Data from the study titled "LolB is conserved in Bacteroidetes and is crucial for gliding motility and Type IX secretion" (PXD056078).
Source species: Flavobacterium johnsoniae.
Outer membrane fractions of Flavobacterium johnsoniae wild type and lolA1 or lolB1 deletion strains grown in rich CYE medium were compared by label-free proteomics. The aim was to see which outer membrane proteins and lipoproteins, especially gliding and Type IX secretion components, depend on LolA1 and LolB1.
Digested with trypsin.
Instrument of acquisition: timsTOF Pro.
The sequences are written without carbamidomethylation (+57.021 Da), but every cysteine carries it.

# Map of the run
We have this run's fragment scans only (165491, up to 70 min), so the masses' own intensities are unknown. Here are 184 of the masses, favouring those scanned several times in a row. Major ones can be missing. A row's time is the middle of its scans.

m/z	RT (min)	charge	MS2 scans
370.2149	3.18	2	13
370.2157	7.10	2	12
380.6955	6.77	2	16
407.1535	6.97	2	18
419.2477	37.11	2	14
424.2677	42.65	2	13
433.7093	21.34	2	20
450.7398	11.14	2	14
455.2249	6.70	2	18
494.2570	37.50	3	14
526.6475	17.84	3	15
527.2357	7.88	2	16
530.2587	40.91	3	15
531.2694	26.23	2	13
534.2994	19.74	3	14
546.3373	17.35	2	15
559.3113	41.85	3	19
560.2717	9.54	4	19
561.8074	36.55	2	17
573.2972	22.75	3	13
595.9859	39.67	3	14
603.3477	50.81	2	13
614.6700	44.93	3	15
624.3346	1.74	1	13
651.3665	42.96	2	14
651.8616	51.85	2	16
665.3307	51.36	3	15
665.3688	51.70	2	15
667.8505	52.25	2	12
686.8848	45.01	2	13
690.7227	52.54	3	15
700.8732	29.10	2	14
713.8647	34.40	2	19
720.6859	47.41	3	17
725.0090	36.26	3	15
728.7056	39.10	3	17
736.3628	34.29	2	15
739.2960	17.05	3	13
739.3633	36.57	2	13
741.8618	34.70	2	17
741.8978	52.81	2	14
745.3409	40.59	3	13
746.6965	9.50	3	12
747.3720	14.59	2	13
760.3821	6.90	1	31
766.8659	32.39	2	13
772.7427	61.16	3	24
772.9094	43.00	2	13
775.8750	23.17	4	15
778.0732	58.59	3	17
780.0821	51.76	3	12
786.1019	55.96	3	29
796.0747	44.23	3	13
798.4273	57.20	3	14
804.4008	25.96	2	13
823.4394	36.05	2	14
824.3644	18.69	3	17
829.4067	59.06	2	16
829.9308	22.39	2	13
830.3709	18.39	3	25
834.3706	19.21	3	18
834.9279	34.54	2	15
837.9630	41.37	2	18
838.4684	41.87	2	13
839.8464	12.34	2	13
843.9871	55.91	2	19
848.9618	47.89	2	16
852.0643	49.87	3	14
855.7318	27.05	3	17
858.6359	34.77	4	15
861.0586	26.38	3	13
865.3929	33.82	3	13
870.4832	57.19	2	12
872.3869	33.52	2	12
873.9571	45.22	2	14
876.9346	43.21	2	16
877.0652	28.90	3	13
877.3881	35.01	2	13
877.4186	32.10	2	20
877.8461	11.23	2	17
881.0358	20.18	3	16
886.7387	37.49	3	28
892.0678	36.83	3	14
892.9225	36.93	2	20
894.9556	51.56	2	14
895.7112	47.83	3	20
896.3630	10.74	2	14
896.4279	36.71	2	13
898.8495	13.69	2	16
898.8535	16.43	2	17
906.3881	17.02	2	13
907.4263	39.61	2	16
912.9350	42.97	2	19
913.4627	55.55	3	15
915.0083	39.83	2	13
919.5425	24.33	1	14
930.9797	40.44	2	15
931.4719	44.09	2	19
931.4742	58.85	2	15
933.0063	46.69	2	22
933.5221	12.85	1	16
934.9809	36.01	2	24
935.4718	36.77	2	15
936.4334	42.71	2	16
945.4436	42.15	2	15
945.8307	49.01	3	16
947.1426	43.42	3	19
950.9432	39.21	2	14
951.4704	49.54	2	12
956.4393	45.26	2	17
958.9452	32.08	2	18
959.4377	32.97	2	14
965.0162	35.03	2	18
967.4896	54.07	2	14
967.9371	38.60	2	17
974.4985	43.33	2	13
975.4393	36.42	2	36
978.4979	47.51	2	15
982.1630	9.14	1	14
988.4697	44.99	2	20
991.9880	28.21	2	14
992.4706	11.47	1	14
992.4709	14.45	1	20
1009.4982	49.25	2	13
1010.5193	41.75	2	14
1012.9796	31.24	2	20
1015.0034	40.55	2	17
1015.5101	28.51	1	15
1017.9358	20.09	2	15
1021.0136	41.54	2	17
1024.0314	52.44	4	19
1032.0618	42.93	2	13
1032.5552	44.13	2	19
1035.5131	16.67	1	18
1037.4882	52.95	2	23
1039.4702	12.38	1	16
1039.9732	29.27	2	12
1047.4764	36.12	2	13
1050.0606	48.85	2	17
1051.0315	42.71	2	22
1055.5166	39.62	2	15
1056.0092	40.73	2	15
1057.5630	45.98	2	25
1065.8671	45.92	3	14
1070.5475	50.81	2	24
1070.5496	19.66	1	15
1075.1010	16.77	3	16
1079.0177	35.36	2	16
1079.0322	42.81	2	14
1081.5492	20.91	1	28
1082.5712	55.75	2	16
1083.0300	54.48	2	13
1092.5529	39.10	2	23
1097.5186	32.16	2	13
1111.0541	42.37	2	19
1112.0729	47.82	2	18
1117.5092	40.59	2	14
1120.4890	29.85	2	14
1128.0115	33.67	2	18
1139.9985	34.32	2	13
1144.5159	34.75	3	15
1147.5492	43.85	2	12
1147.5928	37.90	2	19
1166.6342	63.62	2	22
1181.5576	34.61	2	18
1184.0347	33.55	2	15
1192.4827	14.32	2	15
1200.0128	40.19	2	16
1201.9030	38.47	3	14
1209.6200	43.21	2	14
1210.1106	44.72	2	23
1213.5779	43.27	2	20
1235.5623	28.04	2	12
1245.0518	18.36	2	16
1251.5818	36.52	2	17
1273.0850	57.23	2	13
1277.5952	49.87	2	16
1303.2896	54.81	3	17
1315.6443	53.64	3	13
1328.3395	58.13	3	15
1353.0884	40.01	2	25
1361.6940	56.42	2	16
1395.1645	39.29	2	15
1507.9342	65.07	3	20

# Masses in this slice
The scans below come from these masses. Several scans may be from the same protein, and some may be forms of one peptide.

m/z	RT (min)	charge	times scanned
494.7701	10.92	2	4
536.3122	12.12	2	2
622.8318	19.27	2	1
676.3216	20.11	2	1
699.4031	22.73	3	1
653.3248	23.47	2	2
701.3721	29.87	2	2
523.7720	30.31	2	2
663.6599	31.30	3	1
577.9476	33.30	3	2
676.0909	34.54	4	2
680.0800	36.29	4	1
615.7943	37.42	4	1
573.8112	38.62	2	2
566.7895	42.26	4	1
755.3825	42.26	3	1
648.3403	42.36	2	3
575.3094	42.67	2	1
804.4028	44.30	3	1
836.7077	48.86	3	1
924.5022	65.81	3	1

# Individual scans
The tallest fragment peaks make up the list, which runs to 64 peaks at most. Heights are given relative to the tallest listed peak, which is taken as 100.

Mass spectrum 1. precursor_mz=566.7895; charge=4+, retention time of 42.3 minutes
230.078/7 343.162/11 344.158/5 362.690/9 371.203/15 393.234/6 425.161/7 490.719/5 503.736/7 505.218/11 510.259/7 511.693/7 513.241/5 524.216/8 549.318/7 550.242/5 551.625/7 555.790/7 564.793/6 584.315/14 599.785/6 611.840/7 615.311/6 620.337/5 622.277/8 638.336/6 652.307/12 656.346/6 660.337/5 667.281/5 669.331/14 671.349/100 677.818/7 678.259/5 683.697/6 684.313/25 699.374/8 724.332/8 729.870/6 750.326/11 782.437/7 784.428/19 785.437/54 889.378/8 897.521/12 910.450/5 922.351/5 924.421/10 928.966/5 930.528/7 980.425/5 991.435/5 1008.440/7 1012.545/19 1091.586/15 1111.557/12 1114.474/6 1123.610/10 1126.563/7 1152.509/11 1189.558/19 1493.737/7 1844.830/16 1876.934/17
Marked peaks: 371.203: y3 +SHK; 584.315: y5 +NV; 671.349: y6 +S; 784.428: y7 +L; 897.521: y8 +L; 1012.545: y9 +D; 620.337: y11++ +LN; 699.374: y13++ +GT; 1876.934: y17; 683.697: y19+++ +AT; 924.421: b9; 513.241: b10++ +T; 684.313: b13++ +LND; 1008.440: b10-NH3; 343.162: internal NLD
Best hit: TNATHNLDGTLNDLLSNVSHK
Confidence: confident, 99%
Alternative assignments: n/a
Source protein: Gas vesicle protein (Fjoh_1010, A5FL77)

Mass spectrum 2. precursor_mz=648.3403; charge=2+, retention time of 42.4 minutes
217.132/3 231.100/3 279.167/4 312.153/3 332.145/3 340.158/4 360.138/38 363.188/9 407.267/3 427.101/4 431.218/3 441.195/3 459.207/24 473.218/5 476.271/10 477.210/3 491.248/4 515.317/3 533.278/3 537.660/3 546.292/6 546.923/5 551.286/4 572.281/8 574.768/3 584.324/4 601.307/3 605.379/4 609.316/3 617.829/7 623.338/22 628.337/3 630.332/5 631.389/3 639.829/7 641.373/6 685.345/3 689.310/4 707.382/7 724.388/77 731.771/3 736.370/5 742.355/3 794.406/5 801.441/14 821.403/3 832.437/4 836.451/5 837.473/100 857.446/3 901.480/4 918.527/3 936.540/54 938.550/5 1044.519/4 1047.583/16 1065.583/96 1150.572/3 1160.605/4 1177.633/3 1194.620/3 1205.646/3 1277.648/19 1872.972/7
Marked peaks: 363.188: y3 +ESK; 476.271: y4 +L; 623.338: y5 +F; 724.388: y6 +T; 837.473: y7 +I; 936.540: y8 +V; 1065.583: y9 +E; 1194.620: y10 +E; 231.100: b2 +TE; 360.138: b3 +E; 459.207: b4 +V; 918.527: y8-H2O; 1047.583: y9-H2O; 441.195: b4-H2O; 1044.519: b9-H2O; 332.145: a3; 639.829: precursor-NH3++; 491.248: internal TFLE
Best hit: TEEVITFLESK
Confidence: confident, 99%
Alternative assignments: n/a
Source protein: Gas vesicle protein (Fjoh_1010, A5FL77)

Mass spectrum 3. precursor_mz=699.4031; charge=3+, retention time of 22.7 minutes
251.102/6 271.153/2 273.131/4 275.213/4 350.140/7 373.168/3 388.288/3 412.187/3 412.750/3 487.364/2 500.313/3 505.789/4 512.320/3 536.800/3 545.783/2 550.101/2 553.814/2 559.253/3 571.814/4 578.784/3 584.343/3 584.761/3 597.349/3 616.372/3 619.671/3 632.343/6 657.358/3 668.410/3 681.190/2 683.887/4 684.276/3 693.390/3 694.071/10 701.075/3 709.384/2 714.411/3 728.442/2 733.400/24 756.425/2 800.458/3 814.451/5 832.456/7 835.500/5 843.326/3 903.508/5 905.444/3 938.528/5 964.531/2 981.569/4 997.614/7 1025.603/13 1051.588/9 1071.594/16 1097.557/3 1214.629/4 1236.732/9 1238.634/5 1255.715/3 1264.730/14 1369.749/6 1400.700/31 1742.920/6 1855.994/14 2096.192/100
Marked peaks: 728.442: y7; 1071.594: y10 +EIT; 571.814: y11++ +A; 1255.715: y12 +I; 814.451: y16++; 1025.603: b11; 683.887: y13-H2O++; 693.390: precursor-H2O+++; 2096.192: precursor
Best hit: GLLGKSVGEIAEITVPNGTLK
Confidence: fairly confident, 90%
Alternative assignments: n/a
Source protein: Transcription elongation factor GreA (greA, A5FJJ8)

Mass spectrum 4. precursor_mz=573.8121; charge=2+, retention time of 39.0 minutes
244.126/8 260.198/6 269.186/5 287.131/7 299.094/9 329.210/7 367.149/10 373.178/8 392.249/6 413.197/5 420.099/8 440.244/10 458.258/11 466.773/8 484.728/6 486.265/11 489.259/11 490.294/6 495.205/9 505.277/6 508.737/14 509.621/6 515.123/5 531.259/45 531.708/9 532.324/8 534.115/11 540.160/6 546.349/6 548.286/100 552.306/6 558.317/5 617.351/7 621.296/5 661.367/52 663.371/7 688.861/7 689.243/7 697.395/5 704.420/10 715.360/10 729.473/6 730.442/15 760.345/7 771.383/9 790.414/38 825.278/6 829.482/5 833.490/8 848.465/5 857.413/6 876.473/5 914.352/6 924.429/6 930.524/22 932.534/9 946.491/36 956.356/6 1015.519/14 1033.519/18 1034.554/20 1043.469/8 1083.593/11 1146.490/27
Marked peaks: 548.286: y4; 661.367: y5 +I; 790.414: y6 +E; 946.491: y8 +GV; 1033.519: y9 +S; 486.265: b5; 287.131: y2-NH3; 531.259: y4-NH3; 1015.519: y9-H2O
Best hit: ISGVEIPFER
Confidence: fairly confident, 85%
Alternative assignments: n/a

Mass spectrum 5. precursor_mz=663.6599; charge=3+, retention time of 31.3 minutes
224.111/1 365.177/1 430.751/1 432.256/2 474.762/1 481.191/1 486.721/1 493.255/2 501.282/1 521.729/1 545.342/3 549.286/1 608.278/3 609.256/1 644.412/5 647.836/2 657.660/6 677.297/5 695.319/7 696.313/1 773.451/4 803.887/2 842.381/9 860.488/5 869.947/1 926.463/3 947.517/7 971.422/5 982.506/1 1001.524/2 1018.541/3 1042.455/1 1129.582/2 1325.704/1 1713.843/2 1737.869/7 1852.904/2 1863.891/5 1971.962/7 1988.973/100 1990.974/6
Marked peaks: 432.256: y3 +REK; 545.342: y4 +L; 644.412: y5 +V; 773.451: y6 +E; 860.488: y7 +S; 430.751: y7++; 947.517: y8 +S; 1018.541: y9 +A; 647.836: y11++ +FE; 1737.869: y15; 926.463: y16++ +N; 493.255: b4; 608.278: b5 +D; 695.319: b6 +S; 842.381: b7 +F; 971.422: b8 +E; 1042.455: b9 +A; 521.729: b9++; 1713.843: b15; 1001.524: y9-NH3; 1129.582: y10-H2O; 803.887: y14-H2O++; 677.297: b6-H2O; 224.111: a2; 657.660: precursor-H2O+++; 1988.973: precursor
Best hit: HNLQDSFEASSEVLREK
Confidence: confident, 99%
Alternative assignments: n/a
Source protein: Gas vesicle protein (Fjoh_1010, A5FL77)

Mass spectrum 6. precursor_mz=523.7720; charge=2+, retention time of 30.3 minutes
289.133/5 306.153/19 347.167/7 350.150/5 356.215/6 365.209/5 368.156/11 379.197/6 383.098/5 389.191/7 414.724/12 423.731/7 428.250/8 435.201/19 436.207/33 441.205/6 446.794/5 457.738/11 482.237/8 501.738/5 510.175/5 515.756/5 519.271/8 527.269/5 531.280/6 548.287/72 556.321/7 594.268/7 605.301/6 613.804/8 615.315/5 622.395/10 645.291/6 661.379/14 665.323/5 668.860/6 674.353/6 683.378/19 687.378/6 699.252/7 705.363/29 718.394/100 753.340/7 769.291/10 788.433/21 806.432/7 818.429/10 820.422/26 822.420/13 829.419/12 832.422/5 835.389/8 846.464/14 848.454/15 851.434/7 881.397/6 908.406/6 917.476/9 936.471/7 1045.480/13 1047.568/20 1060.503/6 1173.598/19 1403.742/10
Marked peaks: 435.201: y3 +EMR; 548.287: y4 +L; 661.379: y5 +L; 718.394: y6 +G; 846.464: y7 +Q; 423.731: y7++; 917.476: y8 +A; 289.133: y2-NH3; 829.419: y7-NH3; 414.724: y7-H2O++; 368.156: b4-H2O
Best hit: EAQGLLEMR
Confidence: confident, 99%
Alternative assignments: n/a
Source protein: Transcription elongation factor GreA (greA, A5FJJ8)

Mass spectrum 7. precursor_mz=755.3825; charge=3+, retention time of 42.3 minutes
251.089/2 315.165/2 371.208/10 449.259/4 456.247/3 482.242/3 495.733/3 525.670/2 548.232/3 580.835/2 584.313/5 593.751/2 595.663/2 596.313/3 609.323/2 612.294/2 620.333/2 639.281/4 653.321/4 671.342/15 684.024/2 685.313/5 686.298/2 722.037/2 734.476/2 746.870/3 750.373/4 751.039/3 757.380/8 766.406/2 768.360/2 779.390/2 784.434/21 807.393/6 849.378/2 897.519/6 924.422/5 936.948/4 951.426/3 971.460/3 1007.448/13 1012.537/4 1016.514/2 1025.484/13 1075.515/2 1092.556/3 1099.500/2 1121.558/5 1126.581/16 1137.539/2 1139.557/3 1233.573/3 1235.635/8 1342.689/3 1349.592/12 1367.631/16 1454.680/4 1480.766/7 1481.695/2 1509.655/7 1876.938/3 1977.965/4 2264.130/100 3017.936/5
The same neutral mass as scan 1, at another charge and at about the same time. The peaks in common include scan 1's y3, y5, y6, y7, y8, y9, y11++ and y17.
Marked peaks: 371.208: y3 +SHK; 584.313: y5 +NV; 671.342: y6 +S; 784.434: y7 +L; 897.519: y8 +L; 449.259: y8++; 1012.537: y9 +D; 1126.581: y10 +N; 620.333: y11++ +L; 1876.938: y17; 1977.965: y18 +T; 639.281: b6; 924.422: b9 +LDG; 1025.484: b10 +T; 1367.631: b13 +LND; 766.406: y7-H2O; 1016.514: y19-NH3++; 849.378: b8-H2O; 1007.448: b10-H2O; 1349.592: b13-H2O; 2264.130: precursor; 315.165: internal LSN; 456.247: internal LNDL
Best hit: TNATHNLDGTLNDLLSNVSHK
Confidence: confident, 99%
Alternative assignments: n/a
Source protein: Gas vesicle protein (Fjoh_1010, A5FL77)

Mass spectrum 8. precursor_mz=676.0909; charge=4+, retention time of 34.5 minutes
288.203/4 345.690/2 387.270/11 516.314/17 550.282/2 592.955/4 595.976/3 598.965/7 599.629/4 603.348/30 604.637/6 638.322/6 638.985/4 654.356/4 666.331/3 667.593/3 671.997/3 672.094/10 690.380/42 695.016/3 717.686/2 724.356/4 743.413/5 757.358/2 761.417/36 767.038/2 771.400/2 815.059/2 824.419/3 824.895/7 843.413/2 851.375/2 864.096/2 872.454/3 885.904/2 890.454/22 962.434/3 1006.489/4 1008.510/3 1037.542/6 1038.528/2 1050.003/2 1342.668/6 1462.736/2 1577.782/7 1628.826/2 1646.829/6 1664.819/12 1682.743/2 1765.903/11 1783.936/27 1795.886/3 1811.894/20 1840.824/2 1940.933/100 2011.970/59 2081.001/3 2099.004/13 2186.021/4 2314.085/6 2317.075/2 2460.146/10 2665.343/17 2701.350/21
Marked peaks: 288.203: y2 +LR; 387.270: y3 +V; 516.314: y4 +E; 603.348: y5 +S; 690.380: y6 +S; 345.690: y6++; 761.417: y7 +A; 890.454: y8 +E; 1037.542: y9 +F; 2460.146: y22; 771.400: b7; 1462.736: b13; 1577.782: b14 +D; 1664.819: b15 +S; 1811.894: b16 +F; 604.637: b16+++; 1940.933: b17 +E; 2011.970: b18 +A; 1006.489: b18++; 2099.004: b19 +S; 1050.003: b19++; 2186.021: b20 +S; 743.413: y7-H2O; 872.454: y8-H2O; 2314.085: y21-NH3; 824.419: b8-H2O; 1646.829: b15-H2O; 2081.001: b19-H2O; 2701.350: precursor
Best hit: IKEGIDDAKHNLQDSFEASSEVLR
Confidence: confident, 99%
Alternative assignments: n/a
Source protein: Gas vesicle protein (Fjoh_1010, A5FL77)

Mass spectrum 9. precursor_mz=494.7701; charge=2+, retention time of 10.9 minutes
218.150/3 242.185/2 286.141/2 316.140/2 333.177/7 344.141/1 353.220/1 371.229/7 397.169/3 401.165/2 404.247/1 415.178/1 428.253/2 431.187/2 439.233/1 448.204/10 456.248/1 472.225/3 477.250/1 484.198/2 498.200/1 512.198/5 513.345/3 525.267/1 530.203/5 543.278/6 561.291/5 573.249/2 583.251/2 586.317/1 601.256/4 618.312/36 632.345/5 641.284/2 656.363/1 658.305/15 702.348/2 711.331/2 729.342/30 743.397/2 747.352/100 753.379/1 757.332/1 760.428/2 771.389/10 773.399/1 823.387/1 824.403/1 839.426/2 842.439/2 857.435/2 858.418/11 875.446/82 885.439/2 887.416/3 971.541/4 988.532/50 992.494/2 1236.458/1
Marked peaks: 218.150: y2 +AK; 333.177: y3 +D; 448.204: y4 +D; 561.291: y5 +I; 618.312: y6 +G; 747.352: y7 +E; 875.446: y8 +K; 242.185: b2 +IK; 371.229: b3 +E; 428.253: b4 +G; 656.363: b6 +ID; 771.389: b7 +D; 543.278: y5-H2O; 729.342: y7-H2O; 857.435: y8-H2O; 858.418: y8-NH3; 353.220: b3-H2O; 753.379: b7-H2O; 743.397: a7; 988.532: precursor; 286.141: internal GID; 401.165: internal GIDD
Best hit: IKEGIDDAK
Confidence: confident, 99%
Alternative assignments: n/a
Source protein: Gas vesicle protein (Fjoh_1010, A5FL77)

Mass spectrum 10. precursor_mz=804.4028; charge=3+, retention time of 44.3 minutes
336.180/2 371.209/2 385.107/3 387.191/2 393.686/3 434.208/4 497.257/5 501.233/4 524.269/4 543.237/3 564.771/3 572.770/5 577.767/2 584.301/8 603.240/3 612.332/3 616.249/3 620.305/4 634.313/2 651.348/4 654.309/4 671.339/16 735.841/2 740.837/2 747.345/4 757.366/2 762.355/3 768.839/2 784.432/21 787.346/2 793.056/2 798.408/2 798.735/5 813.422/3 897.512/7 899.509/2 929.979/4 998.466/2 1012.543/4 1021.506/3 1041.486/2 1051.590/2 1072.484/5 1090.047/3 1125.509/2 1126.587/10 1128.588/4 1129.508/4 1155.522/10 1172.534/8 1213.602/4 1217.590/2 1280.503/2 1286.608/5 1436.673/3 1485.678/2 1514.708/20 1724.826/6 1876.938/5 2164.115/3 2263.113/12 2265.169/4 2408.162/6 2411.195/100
Relative to scan 1, the neutral mass is about 147.06 Da heavier. Shared peaks include that scan's y3, y6, y7, y8, y9 and y17.
Marked peaks: 371.209: y3 +SHK; 671.339: y6 +SNV; 336.180: y6++; 784.432: y7 +L; 897.512: y8 +L; 1012.543: y9 +D; 1126.587: y10 +N; 813.422: y15++; 1876.938: y17 +HN; 434.208: b4; 393.686: b7++ +THN; 1172.534: b11; 1514.708: b14 +LND; 929.979: y17-H2O++; 654.309: b6-H2O; 1155.522: b11-NH3; 577.767: b11-H2O++; 634.313: b12-H2O++; 798.408: precursor-H2O+++; 798.735: precursor-NH3+++; 2411.195: precursor; 387.191: internal LDGT
Best hit: FTNATHNLDGTLNDLLSNVSHK
Confidence: fairly confident, 90%
Alternative assignments: n/a
Source protein: Gas vesicle protein (Fjoh_1010, A5FL77)

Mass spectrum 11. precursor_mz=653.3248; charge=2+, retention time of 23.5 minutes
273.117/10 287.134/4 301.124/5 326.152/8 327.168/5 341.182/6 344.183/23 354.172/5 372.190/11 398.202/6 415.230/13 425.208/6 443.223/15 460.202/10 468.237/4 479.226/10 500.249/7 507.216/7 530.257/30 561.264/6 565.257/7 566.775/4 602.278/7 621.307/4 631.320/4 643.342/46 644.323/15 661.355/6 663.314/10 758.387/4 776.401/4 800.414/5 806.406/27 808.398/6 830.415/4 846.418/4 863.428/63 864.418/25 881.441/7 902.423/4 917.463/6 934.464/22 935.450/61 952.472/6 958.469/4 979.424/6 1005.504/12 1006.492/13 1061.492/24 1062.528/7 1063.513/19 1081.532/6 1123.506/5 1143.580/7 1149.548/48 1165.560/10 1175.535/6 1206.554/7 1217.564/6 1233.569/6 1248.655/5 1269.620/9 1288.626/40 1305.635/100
Marked peaks: no assignments
Best hit: unidentified

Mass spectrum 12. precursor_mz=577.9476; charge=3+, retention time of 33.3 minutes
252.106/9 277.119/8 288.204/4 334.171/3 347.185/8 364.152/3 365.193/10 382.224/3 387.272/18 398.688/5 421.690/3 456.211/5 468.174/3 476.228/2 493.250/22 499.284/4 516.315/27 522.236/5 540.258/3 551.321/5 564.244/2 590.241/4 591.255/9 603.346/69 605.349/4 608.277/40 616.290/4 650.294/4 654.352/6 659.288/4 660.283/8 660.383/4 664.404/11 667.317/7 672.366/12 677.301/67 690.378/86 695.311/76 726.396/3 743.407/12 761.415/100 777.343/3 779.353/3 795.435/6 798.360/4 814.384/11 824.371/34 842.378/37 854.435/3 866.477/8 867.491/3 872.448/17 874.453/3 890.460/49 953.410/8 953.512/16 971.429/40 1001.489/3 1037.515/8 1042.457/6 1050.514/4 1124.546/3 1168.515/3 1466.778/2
Relative to scan 5, the neutral mass is about 257.14 Da lighter. The peaks in common include that scan's b4, b5, b6, b7, b8 and b9. Shifted by that mass: that scan's y4 to 288.204 (y2 here), y5 to 387.272 (y3 here), y6 to 516.315 (y4 here), y7 to 603.346 (y5 here), y8 to 690.378 (y6 here).
Marked peaks: 288.204: y2 +LR; 387.272: y3 +V; 516.315: y4 +E; 603.346: y5 +S; 690.378: y6 +S; 761.415: y7 +A; 890.460: y8 +E; 1037.515: y9 +F; 1124.546: y10 +S; 252.106: b2 +HN; 365.193: b3 +L; 493.250: b4 +Q; 608.277: b5 +D; 695.311: b6 +S; 842.378: b7 +F; 421.690: b7++; 971.429: b8 +E; 1042.457: b9 +A; 779.353: b14++; 499.284: y4-NH3; 672.366: y6-H2O; 743.407: y7-H2O; 872.448: y8-H2O; 347.185: b3-H2O; 476.228: b4-NH3; 591.255: b5-NH3; 677.301: b6-H2O; 824.371: b7-H2O; 953.410: b8-H2O; 667.317: a6; 814.384: a7; 277.119: internal FE; 364.152: internal SFE
Best hit: HNLQDSFEASSEVLR
Confidence: confident, 99%
Alternative assignments: n/a
Source protein: Gas vesicle protein (Fjoh_1010, A5FL77)
Probably mixed in: NSSAMLFVSAK (2+, m/z 577.80): 551.321: y5; 664.404: y6; 866.477: y8; 953.512: y9

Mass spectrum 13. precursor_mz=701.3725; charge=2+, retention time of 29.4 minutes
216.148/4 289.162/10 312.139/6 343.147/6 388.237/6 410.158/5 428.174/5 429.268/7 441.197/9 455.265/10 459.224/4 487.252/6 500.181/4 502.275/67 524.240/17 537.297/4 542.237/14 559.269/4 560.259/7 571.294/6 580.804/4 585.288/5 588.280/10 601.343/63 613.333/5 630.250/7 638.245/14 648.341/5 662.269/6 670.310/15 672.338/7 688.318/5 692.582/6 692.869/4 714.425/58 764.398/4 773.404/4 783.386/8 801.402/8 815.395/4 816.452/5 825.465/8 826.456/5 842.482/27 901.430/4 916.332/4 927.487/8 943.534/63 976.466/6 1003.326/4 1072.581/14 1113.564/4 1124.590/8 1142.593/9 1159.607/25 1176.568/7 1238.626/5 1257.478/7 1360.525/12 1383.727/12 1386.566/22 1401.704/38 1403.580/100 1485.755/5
Marked peaks: 289.162: y2 +NR; 388.237: y3 +V; 502.275: y4 +N; 601.343: y5 +V; 714.425: y6 +L; 842.482: y7 +Q; 943.534: y8 +T; 1072.581: y9 +E; 1159.607: y10 +S; 560.259: b5; 688.318: b6 +Q; 801.402: b7 +L; 825.465: y7-NH3; 1142.593: y10-NH3; 571.294: y10-H2O++; 441.197: b4-H2O; 670.310: b6-H2O; 783.386: b7-H2O; 773.404: a7; 692.869: precursor-NH3++; 455.265: internal QLVN
Best hit: ELSETQLVNVNR
Confidence: confident, 99%
Alternative assignments: n/a
Source protein: Dolichyl-phosphate-mannose-protein mannosyltransferase (SAMN05444388_10115, A0A1M5FMS4)

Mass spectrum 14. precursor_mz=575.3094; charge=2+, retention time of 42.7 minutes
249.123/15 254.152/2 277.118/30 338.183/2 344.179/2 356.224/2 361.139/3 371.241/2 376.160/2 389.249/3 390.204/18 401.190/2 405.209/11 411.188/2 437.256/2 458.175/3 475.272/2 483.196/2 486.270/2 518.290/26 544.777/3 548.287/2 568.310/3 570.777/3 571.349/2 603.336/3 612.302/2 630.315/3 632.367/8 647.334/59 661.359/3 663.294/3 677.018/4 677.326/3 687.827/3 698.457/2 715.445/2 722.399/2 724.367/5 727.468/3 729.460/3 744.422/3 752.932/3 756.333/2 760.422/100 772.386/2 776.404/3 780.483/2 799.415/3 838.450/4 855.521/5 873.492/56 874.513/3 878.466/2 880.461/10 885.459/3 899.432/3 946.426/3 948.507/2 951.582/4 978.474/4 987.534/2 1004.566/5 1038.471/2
Marked peaks: 405.209: y3 +TRE; 518.290: y4 +I; 647.334: y5 +E; 760.422: y6 +L; 873.492: y7 +I; 437.256: y7++; 277.118: b2 +FE; 390.204: b3 +I; 630.315: y5-NH3; 249.123: a2; 344.179: internal EIT; 371.241: internal ITR
Best hit: FEILEITRE
Confidence: confident, 99%
Alternative assignments: n/a
Source protein: Transcription elongation factor GreA (greA, A5FJJ8)

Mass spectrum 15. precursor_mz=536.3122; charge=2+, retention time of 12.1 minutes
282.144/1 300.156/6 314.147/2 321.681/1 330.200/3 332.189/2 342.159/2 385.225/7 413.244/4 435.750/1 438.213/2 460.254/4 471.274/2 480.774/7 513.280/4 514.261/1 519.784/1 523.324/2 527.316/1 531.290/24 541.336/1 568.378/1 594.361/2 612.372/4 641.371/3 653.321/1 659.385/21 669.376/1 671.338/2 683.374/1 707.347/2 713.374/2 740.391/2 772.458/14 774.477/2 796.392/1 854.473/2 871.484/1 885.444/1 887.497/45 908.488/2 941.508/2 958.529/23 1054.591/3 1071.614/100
Marked peaks: 332.189: y3 +NAK; 460.254: y4 +Q; 531.290: y5 +A; 659.385: y6 +K; 330.200: y6++; 772.458: y7 +L; 887.497: y8 +D; 958.529: y9 +A; 300.156: b3 +LAD; 413.244: b4 +L; 541.336: b5 +K; 612.372: b6 +A; 854.473: b8 +QN; 514.261: y5-NH3; 321.681: y6-NH3++; 941.508: y9-NH3; 282.144: b3-H2O; 523.324: b5-H2O; 594.361: b6-H2O; 908.488: b9-NH3; 527.316: precursor-H2O++; 1071.614: precursor; 314.147: internal AQN
Best hit: LADLKAQNAK
Confidence: confident, 99%
Alternative assignments: n/a
Source protein: Gas vesicle protein (Fjoh_1010, A5FL77)

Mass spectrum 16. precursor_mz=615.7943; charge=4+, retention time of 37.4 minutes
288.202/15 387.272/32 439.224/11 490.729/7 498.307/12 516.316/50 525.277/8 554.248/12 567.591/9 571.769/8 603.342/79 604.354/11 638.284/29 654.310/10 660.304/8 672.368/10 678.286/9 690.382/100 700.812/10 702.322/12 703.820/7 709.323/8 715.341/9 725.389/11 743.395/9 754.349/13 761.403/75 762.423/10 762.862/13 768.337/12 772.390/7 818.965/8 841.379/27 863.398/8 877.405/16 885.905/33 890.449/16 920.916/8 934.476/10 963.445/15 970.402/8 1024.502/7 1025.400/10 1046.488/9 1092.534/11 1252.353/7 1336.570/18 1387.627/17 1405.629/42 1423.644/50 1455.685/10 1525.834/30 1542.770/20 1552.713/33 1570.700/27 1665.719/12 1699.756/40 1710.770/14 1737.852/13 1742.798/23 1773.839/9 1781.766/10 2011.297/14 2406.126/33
Compared with scan 8, this peptide measures about 241.19 Da lighter. Recurring here: scan 8's y2, y3, y4, y5, y6, y7 and y8. Moved by the same mass, divided by the ion's charge: scan 8's b15 to 1423.644 (b13 here), b16 to 1570.700 (b14 here), b17 to 1699.756 (b15 here), b18++ to 885.905 (b16++ here).
Marked peaks: 288.202: y2 +LR; 387.272: y3 +V; 516.316: y4 +E; 603.342: y5 +S; 690.382: y6 +S; 761.403: y7 +A; 890.449: y8 +E; 490.729: b9++; 1423.644: b13; 1570.700: b14 +F; 1699.756: b15 +E; 885.905: b16++ +A; 498.307: y4-H2O; 672.368: y6-H2O; 743.395: y7-H2O; 660.304: b12-NH3++; 1405.629: b13-H2O; 703.820: b13-NH3++; 1552.713: b14-H2O; 841.379: b15-H2O++; 920.916: b17-NH3++
Best hit: EGIDDAKHNLQDSFEASSEVLR
Confidence: fairly confident, 90%
Alternative assignments: n/a
Source protein: Gas vesicle protein (Fjoh_1010, A5FL77)

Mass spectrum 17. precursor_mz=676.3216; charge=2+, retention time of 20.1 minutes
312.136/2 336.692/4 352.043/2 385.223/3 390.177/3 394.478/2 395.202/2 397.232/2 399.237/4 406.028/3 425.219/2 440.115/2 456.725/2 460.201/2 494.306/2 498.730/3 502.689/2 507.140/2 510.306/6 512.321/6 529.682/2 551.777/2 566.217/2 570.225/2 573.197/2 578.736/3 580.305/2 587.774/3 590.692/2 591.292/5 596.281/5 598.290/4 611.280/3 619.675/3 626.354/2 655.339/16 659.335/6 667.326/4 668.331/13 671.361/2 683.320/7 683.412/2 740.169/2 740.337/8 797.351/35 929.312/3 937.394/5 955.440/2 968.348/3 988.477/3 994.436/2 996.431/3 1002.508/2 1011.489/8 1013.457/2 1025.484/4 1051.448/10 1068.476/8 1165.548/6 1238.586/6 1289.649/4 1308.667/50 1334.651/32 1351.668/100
Marked peaks: no assignments
Best hit: no reliable match

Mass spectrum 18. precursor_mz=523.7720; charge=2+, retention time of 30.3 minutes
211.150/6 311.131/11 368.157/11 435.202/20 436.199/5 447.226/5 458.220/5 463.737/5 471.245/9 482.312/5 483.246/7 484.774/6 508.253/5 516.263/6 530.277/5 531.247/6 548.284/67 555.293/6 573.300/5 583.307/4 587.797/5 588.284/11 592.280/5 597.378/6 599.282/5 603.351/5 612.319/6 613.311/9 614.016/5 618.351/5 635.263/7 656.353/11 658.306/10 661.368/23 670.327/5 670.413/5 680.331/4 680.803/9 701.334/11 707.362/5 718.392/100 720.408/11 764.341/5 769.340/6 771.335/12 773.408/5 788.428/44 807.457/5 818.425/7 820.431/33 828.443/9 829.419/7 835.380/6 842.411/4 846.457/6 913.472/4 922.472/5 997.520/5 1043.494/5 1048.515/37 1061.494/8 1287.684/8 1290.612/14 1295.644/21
The same precursor as scan 6 and at about the same time. Shared peaks include that scan's y3, y4, y5, y6 and y7.
Marked peaks: 435.202: y3 +EMR; 548.284: y4 +L; 661.368: y5 +L; 718.392: y6 +G; 846.457: y7 +Q; 530.277: y4-H2O; 828.443: y7-H2O; 829.419: y7-NH3; 311.131: b3-H2O; 368.157: b4-H2O
Best hit: EAQGLLEMR
Confidence: confident, 99%
Alternative assignments: n/a
Source protein: Transcription elongation factor GreA (greA, A5FJJ8)

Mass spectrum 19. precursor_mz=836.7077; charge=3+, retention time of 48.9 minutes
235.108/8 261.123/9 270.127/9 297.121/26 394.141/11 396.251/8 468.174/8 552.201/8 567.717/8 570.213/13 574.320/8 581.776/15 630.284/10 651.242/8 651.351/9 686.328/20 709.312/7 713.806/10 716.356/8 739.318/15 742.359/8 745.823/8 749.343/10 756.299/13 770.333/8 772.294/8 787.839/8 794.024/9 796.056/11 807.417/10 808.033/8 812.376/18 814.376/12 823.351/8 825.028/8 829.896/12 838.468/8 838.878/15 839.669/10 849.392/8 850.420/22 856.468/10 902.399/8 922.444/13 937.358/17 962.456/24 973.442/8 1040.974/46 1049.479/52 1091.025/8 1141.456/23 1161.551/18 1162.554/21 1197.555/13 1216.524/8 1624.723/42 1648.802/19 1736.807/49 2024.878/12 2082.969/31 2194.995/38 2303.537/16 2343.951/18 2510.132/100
Marked peaks: no assignments
Best hit: unidentified

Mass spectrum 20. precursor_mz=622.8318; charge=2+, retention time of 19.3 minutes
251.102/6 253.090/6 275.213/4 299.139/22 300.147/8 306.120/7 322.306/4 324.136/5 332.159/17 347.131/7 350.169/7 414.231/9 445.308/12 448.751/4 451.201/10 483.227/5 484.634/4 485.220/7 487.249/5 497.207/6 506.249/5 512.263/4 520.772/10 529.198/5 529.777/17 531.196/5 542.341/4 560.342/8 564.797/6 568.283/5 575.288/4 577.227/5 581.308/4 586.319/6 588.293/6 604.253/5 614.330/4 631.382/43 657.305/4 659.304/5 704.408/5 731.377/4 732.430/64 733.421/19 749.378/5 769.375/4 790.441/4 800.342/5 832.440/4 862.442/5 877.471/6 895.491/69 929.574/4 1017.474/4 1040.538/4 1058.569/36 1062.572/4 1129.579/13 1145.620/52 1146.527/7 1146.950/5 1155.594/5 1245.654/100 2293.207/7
Marked peaks: 275.213: y2 +KK; 445.308: y4 +GL; 560.342: y5 +D; 631.382: y6 +A; 732.430: y7 +T; 895.491: y8 +Y; 1058.569: y9 +Y; 529.777: y9++; 350.169: b3 +VSY; 800.342: b7; 877.471: y8-H2O; 1040.538: y9-H2O; 520.772: y9-H2O++; 332.159: b3-H2O; 251.102: internal SY
Best hit: VSYYTADGLKK
Confidence: confident, 99%
Alternative assignments: n/a
Source protein: Transcription elongation factor GreA (greA, A5FJJ8)

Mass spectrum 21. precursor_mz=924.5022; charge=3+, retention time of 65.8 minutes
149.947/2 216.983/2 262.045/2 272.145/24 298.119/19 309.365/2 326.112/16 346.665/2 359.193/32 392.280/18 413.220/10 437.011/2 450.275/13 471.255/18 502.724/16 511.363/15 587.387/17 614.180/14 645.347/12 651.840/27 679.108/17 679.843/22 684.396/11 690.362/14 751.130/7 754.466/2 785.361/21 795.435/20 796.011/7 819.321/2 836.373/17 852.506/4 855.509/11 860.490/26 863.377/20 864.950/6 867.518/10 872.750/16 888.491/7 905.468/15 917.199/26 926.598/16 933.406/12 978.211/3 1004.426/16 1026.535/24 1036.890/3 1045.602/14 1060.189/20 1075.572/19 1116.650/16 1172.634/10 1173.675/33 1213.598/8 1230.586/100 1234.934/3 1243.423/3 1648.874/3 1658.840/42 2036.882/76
Marked peaks: 359.193: y3 +PDK; 860.490: y8; 933.406: b9; 1213.598: b12-NH3
Best hit: MSNNSNTIAAILAGAAVGAAIGILFAPDK
Confidence: tentative, 60%
Alternative assignments: n/a
Source protein: Gas vesicle protein (Fjoh_1010, A5FL77), if the peptide is right

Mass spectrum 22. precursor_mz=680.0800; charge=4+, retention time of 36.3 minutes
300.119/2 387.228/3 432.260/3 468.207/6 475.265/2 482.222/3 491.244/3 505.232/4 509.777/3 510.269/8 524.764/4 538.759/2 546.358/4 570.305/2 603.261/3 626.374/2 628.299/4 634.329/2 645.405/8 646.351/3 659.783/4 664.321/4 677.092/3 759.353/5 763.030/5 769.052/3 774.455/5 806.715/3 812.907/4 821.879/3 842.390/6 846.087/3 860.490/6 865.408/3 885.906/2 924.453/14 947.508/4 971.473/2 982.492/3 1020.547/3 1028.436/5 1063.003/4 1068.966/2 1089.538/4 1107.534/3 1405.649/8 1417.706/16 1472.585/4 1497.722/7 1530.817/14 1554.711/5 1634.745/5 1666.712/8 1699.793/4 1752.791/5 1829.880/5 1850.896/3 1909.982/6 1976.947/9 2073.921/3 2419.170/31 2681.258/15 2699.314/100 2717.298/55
Relative to scan 16, this peptide measures about 257.14 Da heavier. Recurring here: that scan's b15 and b16++. Shifted by that mass: scan 16's y5 to 860.490 (y7 here), y6 to 947.508 (y8 here).
Marked peaks: 432.260: y3 +REK; 387.228: y6++ +EVL; 860.490: y7 +S; 947.508: y8 +S; 509.777: y9++ +A; 812.907: y14++; 806.715: y21+++; 1699.793: b15; 885.906: b16++ +A; 2073.921: b19 +SSE; 482.222: b9-NH3++; 538.759: b10-NH3++; 1405.649: b13-H2O; 1752.791: b16-H2O; 1028.436: b19-H2O++
Best hit: EGIDDAKHNLQDSFEASSEVLREK
Confidence: fairly confident, 90%
Alternative assignments: n/a
Source protein: Gas vesicle protein (Fjoh_1010, A5FL77)

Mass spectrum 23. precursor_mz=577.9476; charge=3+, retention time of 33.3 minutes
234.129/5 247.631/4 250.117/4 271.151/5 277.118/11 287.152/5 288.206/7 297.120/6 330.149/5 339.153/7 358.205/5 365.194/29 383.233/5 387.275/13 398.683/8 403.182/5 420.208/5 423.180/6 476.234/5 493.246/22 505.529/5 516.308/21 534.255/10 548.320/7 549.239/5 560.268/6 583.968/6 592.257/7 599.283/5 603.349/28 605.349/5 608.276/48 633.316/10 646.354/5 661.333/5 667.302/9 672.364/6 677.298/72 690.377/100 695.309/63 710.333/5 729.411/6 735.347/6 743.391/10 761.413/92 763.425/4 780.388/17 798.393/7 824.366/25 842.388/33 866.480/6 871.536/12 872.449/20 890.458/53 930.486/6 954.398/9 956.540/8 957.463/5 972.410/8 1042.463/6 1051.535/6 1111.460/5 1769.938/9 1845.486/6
Same precursor as scan 12 and at about the same time. Recurring here: scan 12's b9, y2, y3, y4, y5, y6, y7 and y8.
Marked peaks: 288.206: y2 +LR; 387.275: y3 +V; 516.308: y4 +E; 603.349: y5 +S; 690.377: y6 +S; 761.413: y7 +A; 890.458: y8 +E; 365.194: b3 +HNL; 493.246: b4 +Q; 608.276: b5 +D; 695.309: b6 +S; 842.388: b7 +F; 1042.463: b9 +EA; 672.364: y6-H2O; 743.391: y7-H2O; 872.449: y8-H2O; 476.234: b4-NH3; 677.298: b6-H2O; 339.153: b6-H2O++; 824.366: b7-H2O; 954.398: b8-NH3; 1111.460: b10-H2O; 277.118: internal FE; 403.182: internal SSEV
Best hit: HNLQDSFEASSEVLR
Confidence: confident, 99%
Alternative assignments: n/a
Source protein: Gas vesicle protein (Fjoh_1010, A5FL77)

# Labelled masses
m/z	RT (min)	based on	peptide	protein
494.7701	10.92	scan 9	IKEGIDDAK	Gas vesicle protein (A5FL77)
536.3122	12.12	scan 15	LADLKAQNAK	Gas vesicle protein (A5FL77)
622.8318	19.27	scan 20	VSYYTADGLKK	greA
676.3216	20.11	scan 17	not assigned	-
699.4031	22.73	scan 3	GLLGKSVGEIAEITVPNGTLK	greA
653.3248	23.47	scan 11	not assigned	-
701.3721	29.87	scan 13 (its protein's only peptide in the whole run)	ELSETQLVNVNR	Dolichyl-phosphate-mannose-protein mannosyltransferase (A0A1M5FMS4) (rests on one peptide)
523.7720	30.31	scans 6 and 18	EAQGLLEMR	greA
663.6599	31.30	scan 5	HNLQDSFEASSEVLREK	Gas vesicle protein (A5FL77)
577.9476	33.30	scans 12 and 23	HNLQDSFEASSEVLR	Gas vesicle protein (A5FL77)
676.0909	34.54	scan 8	IKEGIDDAKHNLQDSFEASSEVLR	Gas vesicle protein (A5FL77)
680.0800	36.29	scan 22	EGIDDAKHNLQDSFEASSEVLREK	Gas vesicle protein (A5FL77)
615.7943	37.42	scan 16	EGIDDAKHNLQDSFEASSEVLR	Gas vesicle protein (A5FL77)
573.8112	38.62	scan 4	ISGVEIPFER	-
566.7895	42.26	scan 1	TNATHNLDGTLNDLLSNVSHK	Gas vesicle protein (A5FL77)
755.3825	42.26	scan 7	TNATHNLDGTLNDLLSNVSHK	Gas vesicle protein (A5FL77)
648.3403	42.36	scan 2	TEEVITFLESK	Gas vesicle protein (A5FL77)
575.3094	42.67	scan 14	FEILEITRE	greA
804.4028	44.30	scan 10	FTNATHNLDGTLNDLLSNVSHK	Gas vesicle protein (A5FL77)
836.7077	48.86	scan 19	not assigned	-
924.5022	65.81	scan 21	MSNNSNTIAAILAGAAVGAAIGILFAPDK (uncertain)	Gas vesicle protein (A5FL77), if the peptide is right

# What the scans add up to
- Scans 1, 2, 5, 7, 8, 9, 10, 12, 15, 16, 22 and 23: 10 peptides of Gas vesicle protein (Fjoh_1010, A5FL77). These scans cover residues 37-105 of its 108 residues. Scan 21 may belong here too.
- Scans 3, 6, 14, 18 and 20: 4 peptides of Transcription elongation factor GreA (greA, A5FJJ8). These scans cover residues 4-14, 54-62 and 129-158 of its 158 residues.